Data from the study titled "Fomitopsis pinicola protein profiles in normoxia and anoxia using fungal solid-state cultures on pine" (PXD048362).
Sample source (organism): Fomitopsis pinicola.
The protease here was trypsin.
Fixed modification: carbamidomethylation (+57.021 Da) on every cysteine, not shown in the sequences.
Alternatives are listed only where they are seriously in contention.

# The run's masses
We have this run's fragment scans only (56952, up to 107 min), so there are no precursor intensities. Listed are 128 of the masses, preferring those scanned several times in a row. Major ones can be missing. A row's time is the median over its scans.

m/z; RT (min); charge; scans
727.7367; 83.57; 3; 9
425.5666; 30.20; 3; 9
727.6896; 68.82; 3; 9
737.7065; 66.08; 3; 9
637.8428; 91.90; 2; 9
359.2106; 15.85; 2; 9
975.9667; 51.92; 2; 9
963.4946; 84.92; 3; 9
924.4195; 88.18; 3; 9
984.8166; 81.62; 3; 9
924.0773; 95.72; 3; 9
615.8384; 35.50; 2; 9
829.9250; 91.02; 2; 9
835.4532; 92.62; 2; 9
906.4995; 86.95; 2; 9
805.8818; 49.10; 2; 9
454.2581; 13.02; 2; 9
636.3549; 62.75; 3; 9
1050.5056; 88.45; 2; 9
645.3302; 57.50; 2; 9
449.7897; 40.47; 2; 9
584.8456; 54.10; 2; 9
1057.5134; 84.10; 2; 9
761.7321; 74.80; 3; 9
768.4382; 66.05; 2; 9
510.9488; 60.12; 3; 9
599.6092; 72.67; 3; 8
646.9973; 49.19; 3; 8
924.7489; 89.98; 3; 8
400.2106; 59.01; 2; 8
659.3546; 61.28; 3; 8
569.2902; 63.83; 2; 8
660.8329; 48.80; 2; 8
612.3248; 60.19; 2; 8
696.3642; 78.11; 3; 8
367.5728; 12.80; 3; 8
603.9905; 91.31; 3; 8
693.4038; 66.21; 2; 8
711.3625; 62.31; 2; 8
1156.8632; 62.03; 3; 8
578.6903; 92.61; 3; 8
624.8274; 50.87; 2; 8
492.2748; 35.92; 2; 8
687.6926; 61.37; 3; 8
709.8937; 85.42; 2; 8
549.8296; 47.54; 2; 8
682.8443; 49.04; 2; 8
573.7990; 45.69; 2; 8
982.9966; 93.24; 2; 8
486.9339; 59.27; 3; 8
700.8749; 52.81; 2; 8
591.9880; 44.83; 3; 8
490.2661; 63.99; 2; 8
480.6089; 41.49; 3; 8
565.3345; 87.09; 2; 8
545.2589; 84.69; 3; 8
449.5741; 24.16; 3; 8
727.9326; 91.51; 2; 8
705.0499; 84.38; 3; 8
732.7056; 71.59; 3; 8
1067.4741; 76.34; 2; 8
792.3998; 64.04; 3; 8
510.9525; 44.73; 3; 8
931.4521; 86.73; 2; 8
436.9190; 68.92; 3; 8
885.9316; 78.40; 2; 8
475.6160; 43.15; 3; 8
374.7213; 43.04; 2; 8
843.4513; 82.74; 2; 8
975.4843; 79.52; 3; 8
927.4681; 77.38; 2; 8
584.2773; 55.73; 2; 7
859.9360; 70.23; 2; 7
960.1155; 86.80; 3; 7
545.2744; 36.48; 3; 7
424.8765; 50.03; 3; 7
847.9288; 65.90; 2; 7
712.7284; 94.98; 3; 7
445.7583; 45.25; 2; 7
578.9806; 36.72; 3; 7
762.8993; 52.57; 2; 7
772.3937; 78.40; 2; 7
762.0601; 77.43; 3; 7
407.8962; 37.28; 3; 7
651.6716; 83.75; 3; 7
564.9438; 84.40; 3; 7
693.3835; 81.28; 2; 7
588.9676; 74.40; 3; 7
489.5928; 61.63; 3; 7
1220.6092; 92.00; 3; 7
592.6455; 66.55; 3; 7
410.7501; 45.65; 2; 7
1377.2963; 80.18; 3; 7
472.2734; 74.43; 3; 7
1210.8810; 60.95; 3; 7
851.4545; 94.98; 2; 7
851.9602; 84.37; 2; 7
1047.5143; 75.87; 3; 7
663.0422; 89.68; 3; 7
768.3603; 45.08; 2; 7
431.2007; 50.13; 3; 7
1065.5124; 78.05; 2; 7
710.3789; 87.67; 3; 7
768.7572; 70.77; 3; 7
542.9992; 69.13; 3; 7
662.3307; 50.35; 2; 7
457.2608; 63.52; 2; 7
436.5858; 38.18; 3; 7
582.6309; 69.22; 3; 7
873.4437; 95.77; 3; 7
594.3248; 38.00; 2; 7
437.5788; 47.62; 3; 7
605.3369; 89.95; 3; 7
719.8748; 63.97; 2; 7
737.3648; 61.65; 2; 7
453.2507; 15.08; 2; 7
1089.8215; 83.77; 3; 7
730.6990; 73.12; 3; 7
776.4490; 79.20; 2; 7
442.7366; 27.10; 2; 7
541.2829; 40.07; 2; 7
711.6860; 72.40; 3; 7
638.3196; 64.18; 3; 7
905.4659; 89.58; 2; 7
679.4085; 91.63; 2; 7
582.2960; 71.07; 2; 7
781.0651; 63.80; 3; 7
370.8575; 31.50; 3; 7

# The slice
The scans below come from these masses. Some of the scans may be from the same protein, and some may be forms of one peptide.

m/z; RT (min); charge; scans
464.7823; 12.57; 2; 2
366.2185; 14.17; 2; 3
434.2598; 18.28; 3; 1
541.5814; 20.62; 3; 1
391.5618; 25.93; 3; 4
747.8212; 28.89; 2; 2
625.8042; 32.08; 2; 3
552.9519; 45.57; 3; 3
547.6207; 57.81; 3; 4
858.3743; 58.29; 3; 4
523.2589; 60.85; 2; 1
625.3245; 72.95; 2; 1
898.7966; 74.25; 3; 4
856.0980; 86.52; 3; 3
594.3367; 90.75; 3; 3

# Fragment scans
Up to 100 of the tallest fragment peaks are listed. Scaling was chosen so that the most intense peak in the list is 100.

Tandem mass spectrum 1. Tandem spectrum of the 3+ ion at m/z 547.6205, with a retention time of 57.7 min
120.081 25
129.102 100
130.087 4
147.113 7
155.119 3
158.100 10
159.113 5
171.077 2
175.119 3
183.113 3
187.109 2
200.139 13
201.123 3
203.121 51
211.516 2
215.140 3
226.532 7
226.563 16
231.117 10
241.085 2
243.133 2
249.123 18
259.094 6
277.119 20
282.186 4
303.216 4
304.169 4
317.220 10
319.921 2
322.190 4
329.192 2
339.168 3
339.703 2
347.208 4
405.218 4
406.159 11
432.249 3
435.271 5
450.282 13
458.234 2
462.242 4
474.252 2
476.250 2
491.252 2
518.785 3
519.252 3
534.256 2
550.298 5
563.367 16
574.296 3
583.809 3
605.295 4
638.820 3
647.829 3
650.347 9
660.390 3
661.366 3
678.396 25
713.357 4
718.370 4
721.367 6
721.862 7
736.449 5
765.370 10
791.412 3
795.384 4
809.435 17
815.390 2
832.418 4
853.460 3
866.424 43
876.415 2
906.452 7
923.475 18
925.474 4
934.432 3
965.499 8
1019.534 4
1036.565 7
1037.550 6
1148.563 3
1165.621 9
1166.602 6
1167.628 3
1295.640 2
Fragment annotation: y1 at 147.113, y2 at 303.216, y3 at 450.282, y4 at 563.367, y4++ at 282.186, y5 at 678.396, y5++ at 339.703, y6 at 809.435, y6++ at 405.218, y7 at 923.475, y7++ at 462.242, y8 at 1036.565, y8++ at 518.785, y9 at 1165.621, y10++ at 647.829, y11++ at 721.367, b2 at 200.139, b3 at 347.208, b4 at 476.250, b5 at 605.295, b6 at 718.370, b7 at 832.418, y1-H2O at 129.102, y1-NH3 at 130.087, y5-H2O at 660.390, y5-NH3 at 661.366, y6-H2O at 791.412, y7-NH3 at 906.452, y8-NH3 at 1019.534, y9-NH3 at 1148.563, y9-H2O++ at 574.296, y10-H2O++ at 638.820, b2-NH3 at 183.113, b3-H2O at 329.192, b4-H2O at 458.234, b7-NH3 at 815.390, internal-FEE at 406.159, internal-KFEE at 534.256, imm(F) at 120.081
What it could be:
- AKFEELNMDLFRK [0.99]
From: non-chaperonin molecular chaperone ATPase (FOMPIDRAFT_1054958, S8DPM8, Fomitopsis schrenkii)

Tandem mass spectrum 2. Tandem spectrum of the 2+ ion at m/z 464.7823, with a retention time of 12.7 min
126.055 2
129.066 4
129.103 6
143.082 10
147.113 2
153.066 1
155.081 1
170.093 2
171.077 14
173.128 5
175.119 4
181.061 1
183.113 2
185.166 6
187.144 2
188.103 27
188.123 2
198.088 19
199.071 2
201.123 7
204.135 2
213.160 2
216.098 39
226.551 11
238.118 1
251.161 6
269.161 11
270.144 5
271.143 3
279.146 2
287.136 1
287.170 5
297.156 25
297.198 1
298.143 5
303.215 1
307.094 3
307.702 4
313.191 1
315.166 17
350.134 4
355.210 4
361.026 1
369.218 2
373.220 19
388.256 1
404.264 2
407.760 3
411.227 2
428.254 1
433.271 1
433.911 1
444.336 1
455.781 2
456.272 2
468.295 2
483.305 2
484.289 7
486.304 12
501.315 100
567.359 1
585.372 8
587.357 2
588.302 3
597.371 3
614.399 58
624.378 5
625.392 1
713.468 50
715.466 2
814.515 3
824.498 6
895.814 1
Fragment annotation: y1 at 147.113, y2 at 303.215, y3 at 404.264, y4 at 501.315, y4++ at 251.161, y5 at 614.399, y5++ at 307.702, y6 at 713.468, y7 at 814.515, y7++ at 407.760, b2 at 216.098, b3 at 315.166, b4 at 428.254, y1-H2O at 129.103, y4-H2O at 483.305, y4-NH3 at 484.289, y5-NH3 at 597.371, b2-H2O at 198.088, b2-NH3 at 199.071, b3-H2O at 297.156, b3-NH3 at 298.143, b4-NH3 at 411.227, a2 at 188.103, a3 at 287.170, p-H2O++ at 455.781, p-NH3++ at 456.272, internal-TV-CO at 173.128, internal-TV-H2O at 183.113, internal-VI-CO at 185.166, internal-TV at 201.123, internal-VI at 213.160, internal-PTR at 355.210, internal-IPTR at 468.295
What it could be:
- NTVIPTRK [0.99]
From: non-chaperonin molecular chaperone ATPase (FOMPIDRAFT_1054958, S8DPM8, Fomitopsis schrenkii)

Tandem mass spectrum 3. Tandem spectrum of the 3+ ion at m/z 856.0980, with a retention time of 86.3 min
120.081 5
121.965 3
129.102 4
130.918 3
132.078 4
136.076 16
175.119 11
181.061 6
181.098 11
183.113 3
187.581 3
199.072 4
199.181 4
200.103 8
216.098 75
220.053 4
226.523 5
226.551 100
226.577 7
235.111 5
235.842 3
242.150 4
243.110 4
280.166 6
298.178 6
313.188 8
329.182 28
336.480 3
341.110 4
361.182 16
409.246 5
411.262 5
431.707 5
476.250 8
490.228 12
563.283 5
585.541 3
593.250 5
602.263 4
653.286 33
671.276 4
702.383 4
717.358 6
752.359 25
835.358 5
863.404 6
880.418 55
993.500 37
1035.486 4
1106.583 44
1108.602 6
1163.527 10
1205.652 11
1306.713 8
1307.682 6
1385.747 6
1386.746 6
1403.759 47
Fragment annotation: y1 at 175.119, y3 at 361.182, y3++ at 181.098, y4 at 490.228, y5 at 653.286, y6 at 752.359, y7 at 880.418, y8 at 993.500, y9 at 1106.583, y10 at 1205.652, y11 at 1306.713, y12 at 1403.759, y12++ at 702.383, b2 at 216.098, b3 at 329.182, b4 at 476.250, b5 at 563.283, b10 at 1035.486, b11 at 1163.527, y7-NH3 at 863.404, y7-H2O++ at 431.707, y12-H2O at 1385.747, y12-NH3 at 1386.746, b2-NH3 at 199.072, b7-H2O at 717.358, internal-QI at 242.150, internal-NQ at 243.110, internal-PTV-H2O at 280.166, internal-PTV at 298.178, internal-PTVL at 411.262, imm(F) at 120.081, imm(Y) at 136.076
What it could be:
- SQIFSTAADNQPTVLIQVYEGER [0.99]
From: non-chaperonin molecular chaperone ATPase (FOMPIDRAFT_1054958, S8DPM8, Fomitopsis schrenkii)

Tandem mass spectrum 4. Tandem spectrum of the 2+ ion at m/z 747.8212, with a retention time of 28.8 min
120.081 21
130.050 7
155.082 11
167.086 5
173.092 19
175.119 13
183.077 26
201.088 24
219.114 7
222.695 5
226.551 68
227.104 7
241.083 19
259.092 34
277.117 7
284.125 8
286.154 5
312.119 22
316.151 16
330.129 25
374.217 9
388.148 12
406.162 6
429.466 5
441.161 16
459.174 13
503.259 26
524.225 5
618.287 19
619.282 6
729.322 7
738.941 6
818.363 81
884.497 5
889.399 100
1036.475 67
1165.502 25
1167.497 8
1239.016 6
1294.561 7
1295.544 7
Fragment annotation: y1 at 175.119, y3 at 374.217, y4 at 503.259, y5 at 618.287, y7 at 818.363, y8 at 889.399, y9 at 1036.475, y10 at 1165.502, y11 at 1294.561, b2 at 201.088, b3 at 330.129, b4 at 459.174, y2-NH3 at 286.154, y6-H2O at 729.322, b2-H2O at 183.077, b3-H2O at 312.119, b4-H2O at 441.161, a2 at 173.092, internal-FA at 219.114, internal-EE-H2O at 241.083, internal-EE at 259.092, internal-EF at 277.117, internal-EEF at 406.162, imm(F) at 120.081
What it could be:
- EAEEFAAEDEAQR [0.99]
From: non-chaperonin molecular chaperone ATPase (FOMPIDRAFT_1054958, S8DPM8, Fomitopsis schrenkii)

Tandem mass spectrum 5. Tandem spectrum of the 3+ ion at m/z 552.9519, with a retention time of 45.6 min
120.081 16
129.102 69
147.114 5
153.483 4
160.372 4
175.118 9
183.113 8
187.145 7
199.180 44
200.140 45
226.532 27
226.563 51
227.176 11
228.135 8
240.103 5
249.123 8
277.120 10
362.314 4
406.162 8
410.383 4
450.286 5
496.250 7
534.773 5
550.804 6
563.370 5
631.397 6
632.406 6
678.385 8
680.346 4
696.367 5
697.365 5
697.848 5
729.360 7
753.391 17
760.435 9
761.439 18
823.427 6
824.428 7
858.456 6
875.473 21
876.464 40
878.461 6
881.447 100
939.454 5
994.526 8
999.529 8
Against scan 1, this peptide measures about 15.99 Da heavier. The peaks in common include scan 1's b2, y1, y3, y4 and y5. Moved by the same mass, divided by the ion's charge: scan 1's y7 to 939.454, y11++ to 729.360.
Fragment annotation: y1 at 147.114, y3 at 450.286, y4 at 563.370, y5 at 678.385, y7 at 939.454, y11++ at 729.360, b2 at 200.140, y1-H2O at 129.102, y7-CH4SO at 875.473, y11-CH4SO++ at 697.365, b2-NH3 at 183.113, imm(F) at 120.081
What it could be:
- AKFEELNM[Oxidation]DLFRK [0.99]
From: non-chaperonin molecular chaperone ATPase (FOMPIDRAFT_1054958, S8DPM8, Fomitopsis schrenkii)

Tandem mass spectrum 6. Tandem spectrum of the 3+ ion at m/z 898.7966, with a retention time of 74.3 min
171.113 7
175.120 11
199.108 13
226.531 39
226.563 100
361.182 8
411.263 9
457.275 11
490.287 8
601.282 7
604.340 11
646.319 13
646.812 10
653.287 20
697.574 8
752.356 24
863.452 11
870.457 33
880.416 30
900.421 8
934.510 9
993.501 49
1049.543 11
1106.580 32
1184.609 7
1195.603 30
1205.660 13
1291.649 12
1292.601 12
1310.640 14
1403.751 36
Relative to scan 3, the neutral mass is about 128.10 Da heavier. Shared peaks include scan 3's y3, y5, y6, y7, y8, y9, y10 and y12. Shifted by that mass: scan 3's b3 to 457.275 (b4 here), b4 to 604.340 (b5 here), b11 to 1291.649 (b12 here).
Fragment annotation: y1 at 175.120, y3 at 361.182, y5 at 653.287, y6 at 752.356, y7 at 880.416, y8 at 993.501, y9 at 1106.580, y10 at 1205.660, y12 at 1403.751, b4 at 457.275, b5 at 604.340, b8 at 863.452, b9 at 934.510, b10 at 1049.543, b12 at 1291.649, b12++ at 646.319, b2-NH3 at 199.108, internal-PTVL at 411.263
What it could be:
- KSQIFSTAADNQPTVLIQVYEGER [0.99]
From: non-chaperonin molecular chaperone ATPase (FOMPIDRAFT_1054958, S8DPM8, Fomitopsis schrenkii)

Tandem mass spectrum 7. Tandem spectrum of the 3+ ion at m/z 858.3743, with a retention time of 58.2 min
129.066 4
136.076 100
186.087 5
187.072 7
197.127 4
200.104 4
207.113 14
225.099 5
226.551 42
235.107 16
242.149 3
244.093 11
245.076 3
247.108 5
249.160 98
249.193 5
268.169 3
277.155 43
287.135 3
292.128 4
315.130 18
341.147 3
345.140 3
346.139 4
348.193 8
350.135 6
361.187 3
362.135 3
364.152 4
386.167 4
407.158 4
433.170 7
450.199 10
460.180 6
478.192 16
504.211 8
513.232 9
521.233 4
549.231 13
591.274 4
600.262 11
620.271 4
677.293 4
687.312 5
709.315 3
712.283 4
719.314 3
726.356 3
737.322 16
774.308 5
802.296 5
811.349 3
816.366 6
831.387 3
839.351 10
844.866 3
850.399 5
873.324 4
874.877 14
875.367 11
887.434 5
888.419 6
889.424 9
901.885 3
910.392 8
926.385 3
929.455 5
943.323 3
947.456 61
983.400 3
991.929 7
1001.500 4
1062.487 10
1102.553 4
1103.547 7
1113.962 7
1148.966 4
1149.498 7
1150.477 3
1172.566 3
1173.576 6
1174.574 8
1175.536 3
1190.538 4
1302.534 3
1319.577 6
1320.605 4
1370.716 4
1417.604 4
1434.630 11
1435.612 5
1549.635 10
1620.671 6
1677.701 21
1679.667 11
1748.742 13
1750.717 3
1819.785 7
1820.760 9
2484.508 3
Fragment annotation: y4 at 513.232, y5 at 600.262, y6 at 737.322, y7 at 850.399, y8 at 947.456, y9 at 1062.487, y10 at 1190.538, y11 at 1319.577, y12 at 1434.630, y13 at 1549.635, y14 at 1620.671, y15 at 1677.701, y15++ at 839.351, y16 at 1748.742, y16++ at 874.877, y17 at 1819.785, y17++ at 910.392, y18++ at 991.929, y22++ at 1148.966, b2 at 277.155, b3 at 348.193, b6 at 591.274, y6-H2O at 719.314, y8-H2O at 929.455, y11-NH3 at 1302.534, y12-NH3 at 1417.604, y17-NH3++ at 901.885, y18-NH3++ at 983.400, a2 at 249.160, internal-AG at 129.066, internal-AGG at 186.087, internal-GE at 187.072, internal-AAG at 200.104, internal-YA-CO at 207.113, internal-HS at 225.099, internal-YA at 235.107, internal-QD at 244.093, internal-DE at 245.076, internal-YAG at 292.128, internal-AGGE at 315.130, internal-QDP at 341.147, internal-EYA-H2O at 346.139, internal-GEY at 350.135, internal-EYA at 364.152, internal-GGEY at 407.158, imm(Y) at 136.076
What it could be:
- IYAGGEYAAGADDEQDPLHSHDEL [0.99]
From: non-chaperonin molecular chaperone ATPase (FOMPIDRAFT_1054958, S8DPM8, Fomitopsis schrenkii)

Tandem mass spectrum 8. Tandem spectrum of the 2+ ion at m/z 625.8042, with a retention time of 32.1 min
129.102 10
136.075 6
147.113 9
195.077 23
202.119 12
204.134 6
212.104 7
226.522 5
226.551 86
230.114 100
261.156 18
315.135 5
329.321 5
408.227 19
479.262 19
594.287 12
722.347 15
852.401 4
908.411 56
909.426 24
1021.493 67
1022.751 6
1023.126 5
Fragment annotation: y1 at 147.113, y2 at 204.134, y3 at 261.156, y4 at 408.227, y5 at 479.262, y6 at 594.287, y7 at 722.347, y9 at 908.411, y10 at 1021.493, b2 at 230.114, y1-H2O at 129.102, b2-H2O at 212.104, a2 at 202.119
What it could be:
- TQLGEQDAFGGK [0.99]
From: non-chaperonin molecular chaperone ATPase (FOMPIDRAFT_1054958, S8DPM8, Fomitopsis schrenkii)

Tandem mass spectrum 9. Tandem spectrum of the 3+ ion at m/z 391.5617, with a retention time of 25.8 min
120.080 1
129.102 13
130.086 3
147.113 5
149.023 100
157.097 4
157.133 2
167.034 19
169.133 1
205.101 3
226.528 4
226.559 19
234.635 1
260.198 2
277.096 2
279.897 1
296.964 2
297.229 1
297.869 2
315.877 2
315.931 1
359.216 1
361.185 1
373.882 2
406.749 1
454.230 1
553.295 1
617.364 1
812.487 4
Fragment annotation: y1 at 147.113, y2 at 260.198, y7 at 812.487, y7++ at 406.749, b3 at 361.185, y1-H2O at 129.102, y1-NH3 at 130.086, a2 at 205.101
What it could be:
- TMKPVEQVLK [0.90]
From: non-chaperonin molecular chaperone ATPase (FOMPIDRAFT_1054958, S8DPM8, Fomitopsis schrenkii)

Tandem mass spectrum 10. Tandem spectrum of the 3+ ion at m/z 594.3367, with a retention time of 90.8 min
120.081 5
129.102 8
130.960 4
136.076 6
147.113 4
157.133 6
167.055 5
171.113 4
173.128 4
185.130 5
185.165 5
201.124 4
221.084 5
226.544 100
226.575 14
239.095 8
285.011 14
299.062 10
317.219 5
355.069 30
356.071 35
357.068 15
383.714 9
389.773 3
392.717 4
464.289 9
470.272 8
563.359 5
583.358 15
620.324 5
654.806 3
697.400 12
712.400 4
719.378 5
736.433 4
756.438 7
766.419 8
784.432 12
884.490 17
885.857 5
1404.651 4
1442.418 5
Fragment annotation: y1 at 147.113, y3 at 317.219, y4 at 464.289, y5 at 563.359, y8 at 884.490, b4 at 470.272, b5 at 583.358, b6 at 697.400, b7 at 784.432, b7++ at 392.717, y1-H2O at 129.102, b7-H2O at 766.419, b7-H2O++ at 383.714, a7 at 756.438, imm(F) at 120.081
What it could be:
- RIEALNSLSSFVFGLK [0.99]
From: non-chaperonin molecular chaperone ATPase (FOMPIDRAFT_1054958, S8DPM8, Fomitopsis schrenkii)

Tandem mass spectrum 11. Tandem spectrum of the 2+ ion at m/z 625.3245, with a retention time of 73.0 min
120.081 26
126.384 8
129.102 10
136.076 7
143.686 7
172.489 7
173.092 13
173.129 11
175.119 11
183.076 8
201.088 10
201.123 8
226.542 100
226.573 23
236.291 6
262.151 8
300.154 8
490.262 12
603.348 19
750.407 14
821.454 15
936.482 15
Fragment annotation: y1 at 175.119, y2 at 262.151, y4 at 490.262, y5 at 603.348, y7 at 821.454, y8 at 936.482, b2 at 201.088, b2-H2O at 183.076, a2 at 173.092, internal-ALD at 300.154, imm(F) at 120.081
What it could be:
- EALDAFLVESR [0.99]
From: RINT-1 family protein (FOMPIDRAFT_1125069, S8FL77, Fomitopsis schrenkii)

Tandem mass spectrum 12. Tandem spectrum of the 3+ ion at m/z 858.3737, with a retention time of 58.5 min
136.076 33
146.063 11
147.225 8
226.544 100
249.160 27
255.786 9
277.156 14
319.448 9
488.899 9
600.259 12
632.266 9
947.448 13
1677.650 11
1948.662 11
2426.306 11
Same precursor as scan 7 and at about the same time. The peaks in common include scan 7's b2, y5 and y8.
Fragment annotation: y5 at 600.259, y8 at 947.448, b2 at 277.156, a2 at 249.160, imm(Y) at 136.076
What it could be:
- IYAGGEYAAGADDEQDPLHSHDEL [0.60]
From: non-chaperonin molecular chaperone ATPase (FOMPIDRAFT_1054958, S8DPM8, Fomitopsis schrenkii), if the peptide is right

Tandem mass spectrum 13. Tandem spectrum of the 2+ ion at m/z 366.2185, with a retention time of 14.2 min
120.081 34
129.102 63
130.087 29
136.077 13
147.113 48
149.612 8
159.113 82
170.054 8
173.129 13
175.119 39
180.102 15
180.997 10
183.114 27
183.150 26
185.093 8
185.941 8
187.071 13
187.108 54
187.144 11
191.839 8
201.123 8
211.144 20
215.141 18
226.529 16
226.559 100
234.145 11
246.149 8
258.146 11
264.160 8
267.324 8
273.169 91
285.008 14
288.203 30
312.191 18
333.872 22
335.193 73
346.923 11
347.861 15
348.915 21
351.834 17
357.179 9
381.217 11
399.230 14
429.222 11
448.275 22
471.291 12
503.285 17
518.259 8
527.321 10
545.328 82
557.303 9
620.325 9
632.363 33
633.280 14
Fragment annotation: y1 at 147.113, y2 at 234.145, y3 at 335.193, y4 at 448.275, y5 at 545.328, y5++ at 273.169, y6 at 632.363, b2 at 187.108, y1-H2O at 129.102, y1-NH3 at 130.087, y5-H2O at 527.321, y5-H2O++ at 264.160, a2 at 159.113, internal-PI-CO at 183.150, internal-SP at 185.093, internal-IT-CO at 187.144, internal-PI at 211.144, internal-IT at 215.141, internal-PIT at 312.191
What it could be:
- VSPITSK [0.99]
From: non-chaperonin molecular chaperone ATPase (FOMPIDRAFT_1054958, S8DPM8, Fomitopsis schrenkii)

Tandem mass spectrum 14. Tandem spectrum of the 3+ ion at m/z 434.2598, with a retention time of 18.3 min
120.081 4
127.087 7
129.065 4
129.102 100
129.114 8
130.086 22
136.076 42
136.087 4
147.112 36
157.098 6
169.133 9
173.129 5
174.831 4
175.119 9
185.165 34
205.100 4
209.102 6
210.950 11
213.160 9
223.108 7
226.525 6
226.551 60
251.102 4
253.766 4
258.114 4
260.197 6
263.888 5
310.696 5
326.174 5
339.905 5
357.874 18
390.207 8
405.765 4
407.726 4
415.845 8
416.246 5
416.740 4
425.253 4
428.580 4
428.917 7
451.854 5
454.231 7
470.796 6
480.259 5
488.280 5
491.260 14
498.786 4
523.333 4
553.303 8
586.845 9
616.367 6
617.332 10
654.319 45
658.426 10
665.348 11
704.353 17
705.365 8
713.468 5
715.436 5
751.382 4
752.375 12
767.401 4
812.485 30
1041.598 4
Against scan 9, the neutral mass is about 128.09 Da heavier. The peaks in common include that scan's y1, y2 and y7. Moved by the same mass, divided by the ion's charge: that scan's y7++ to 470.796 (y8++ here).
Fragment annotation: y1 at 147.112, y2 at 260.197, y5 at 616.367, y6 at 715.436, y7 at 812.485, y8++ at 470.796, y10++ at 586.845, b7++ at 407.726, y1-H2O at 129.102, y1-NH3 at 130.086, p-NH3+++ at 428.580
What it could be:
- KTMKPVEQVLK [0.99]
From: non-chaperonin molecular chaperone ATPase (FOMPIDRAFT_1054958, S8DPM8, Fomitopsis schrenkii)

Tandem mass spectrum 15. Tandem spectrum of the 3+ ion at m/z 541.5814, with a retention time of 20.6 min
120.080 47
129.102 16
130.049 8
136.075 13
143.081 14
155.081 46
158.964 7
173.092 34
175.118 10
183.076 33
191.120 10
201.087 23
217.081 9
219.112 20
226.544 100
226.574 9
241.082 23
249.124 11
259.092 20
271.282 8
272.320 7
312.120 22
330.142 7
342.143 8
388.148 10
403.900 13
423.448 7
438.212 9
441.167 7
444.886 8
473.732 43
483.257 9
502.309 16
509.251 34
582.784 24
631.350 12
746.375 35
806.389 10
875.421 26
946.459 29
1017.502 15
Relative to scan 4, this peptide measures about 128.09 Da heavier. The peaks in common include that scan's b2. Shifted by that mass: scan 4's y3 to 502.309 (y4 here), y4 to 631.350 (y5 here), y5 to 746.375 (y6 here), y7 to 946.459 (y8 here), y8 to 1017.502 (y9 here).
Fragment annotation: y4 at 502.309, y5 at 631.350, y6 at 746.375, y7 at 875.421, y7++ at 438.212, y8 at 946.459, y8++ at 473.732, y9 at 1017.502, y9++ at 509.251, y10++ at 582.784, b2 at 201.087, y1-H2O at 129.102, b2-H2O at 183.076, b3-H2O at 312.120, a2 at 173.092, internal-AA at 143.081, internal-FA at 219.112, internal-EE-H2O at 241.082, internal-EE at 259.092, imm(F) at 120.080
What it could be:
- EAEEFAAEDEAQRK [0.99]
From: non-chaperonin molecular chaperone ATPase (FOMPIDRAFT_1054958, S8DPM8, Fomitopsis schrenkii)

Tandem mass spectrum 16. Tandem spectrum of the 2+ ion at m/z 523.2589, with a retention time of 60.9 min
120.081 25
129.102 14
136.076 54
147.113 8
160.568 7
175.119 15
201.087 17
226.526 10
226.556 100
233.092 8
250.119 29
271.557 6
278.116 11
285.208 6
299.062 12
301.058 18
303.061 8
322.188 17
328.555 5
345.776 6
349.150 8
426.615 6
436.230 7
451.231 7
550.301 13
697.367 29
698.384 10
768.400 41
Fragment annotation: y1 at 175.119, y2 at 322.188, y3 at 451.231, y4 at 550.301, y5 at 697.367, y6 at 768.400, b2 at 278.116, b3 at 349.150, a2 at 250.119, imm(F) at 120.081, imm(Y) at 136.076
What it could be:
- NYAFVEFR [0.99]
From: Splicing factor U2AF subunit (FOMPIDRAFT_1134127, S8F6M9, Fomitopsis schrenkii)

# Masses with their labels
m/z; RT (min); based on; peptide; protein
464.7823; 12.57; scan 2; NTVIPTRK; non-chaperonin molecular chaperone ATPase (S8DPM8)
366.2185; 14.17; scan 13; VSPITSK; non-chaperonin molecular chaperone ATPase (S8DPM8)
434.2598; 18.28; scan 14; KTMKPVEQVLK; non-chaperonin molecular chaperone ATPase (S8DPM8)
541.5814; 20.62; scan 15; EAEEFAAEDEAQRK; non-chaperonin molecular chaperone ATPase (S8DPM8)
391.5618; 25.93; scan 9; TMKPVEQVLK; non-chaperonin molecular chaperone ATPase (S8DPM8)
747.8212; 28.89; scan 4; EAEEFAAEDEAQR; non-chaperonin molecular chaperone ATPase (S8DPM8)
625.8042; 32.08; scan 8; TQLGEQDAFGGK; non-chaperonin molecular chaperone ATPase (S8DPM8)
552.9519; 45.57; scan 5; AKFEELNM[Oxidation]DLFRK; non-chaperonin molecular chaperone ATPase (S8DPM8)
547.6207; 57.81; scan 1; AKFEELNMDLFRK; non-chaperonin molecular chaperone ATPase (S8DPM8)
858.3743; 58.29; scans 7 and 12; IYAGGEYAAGADDEQDPLHSHDEL; non-chaperonin molecular chaperone ATPase (S8DPM8)
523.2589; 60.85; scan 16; NYAFVEFR; Splicing factor U2AF subunit (S8F6M9)
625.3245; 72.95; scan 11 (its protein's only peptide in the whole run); EALDAFLVESR; RINT-1 family protein (S8FL77) (rests on one peptide)
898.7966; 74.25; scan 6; KSQIFSTAADNQPTVLIQVYEGER; non-chaperonin molecular chaperone ATPase (S8DPM8)
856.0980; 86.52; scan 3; SQIFSTAADNQPTVLIQVYEGER; non-chaperonin molecular chaperone ATPase (S8DPM8)
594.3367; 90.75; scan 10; RIEALNSLSSFVFGLK; non-chaperonin molecular chaperone ATPase (S8DPM8)

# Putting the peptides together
- Scans 1, 2, 3, 4, 5, 6, 7, 8, 9, 10, 13, 14 and 15: 12 peptides of non-chaperonin molecular chaperone ATPase (FOMPIDRAFT_1054958, S8DPM8, Fomitopsis schrenkii). These scans cover residues 323-345, 437-467, 541-582 and 625-655 of its 655 residues. Scan 12 may belong here too.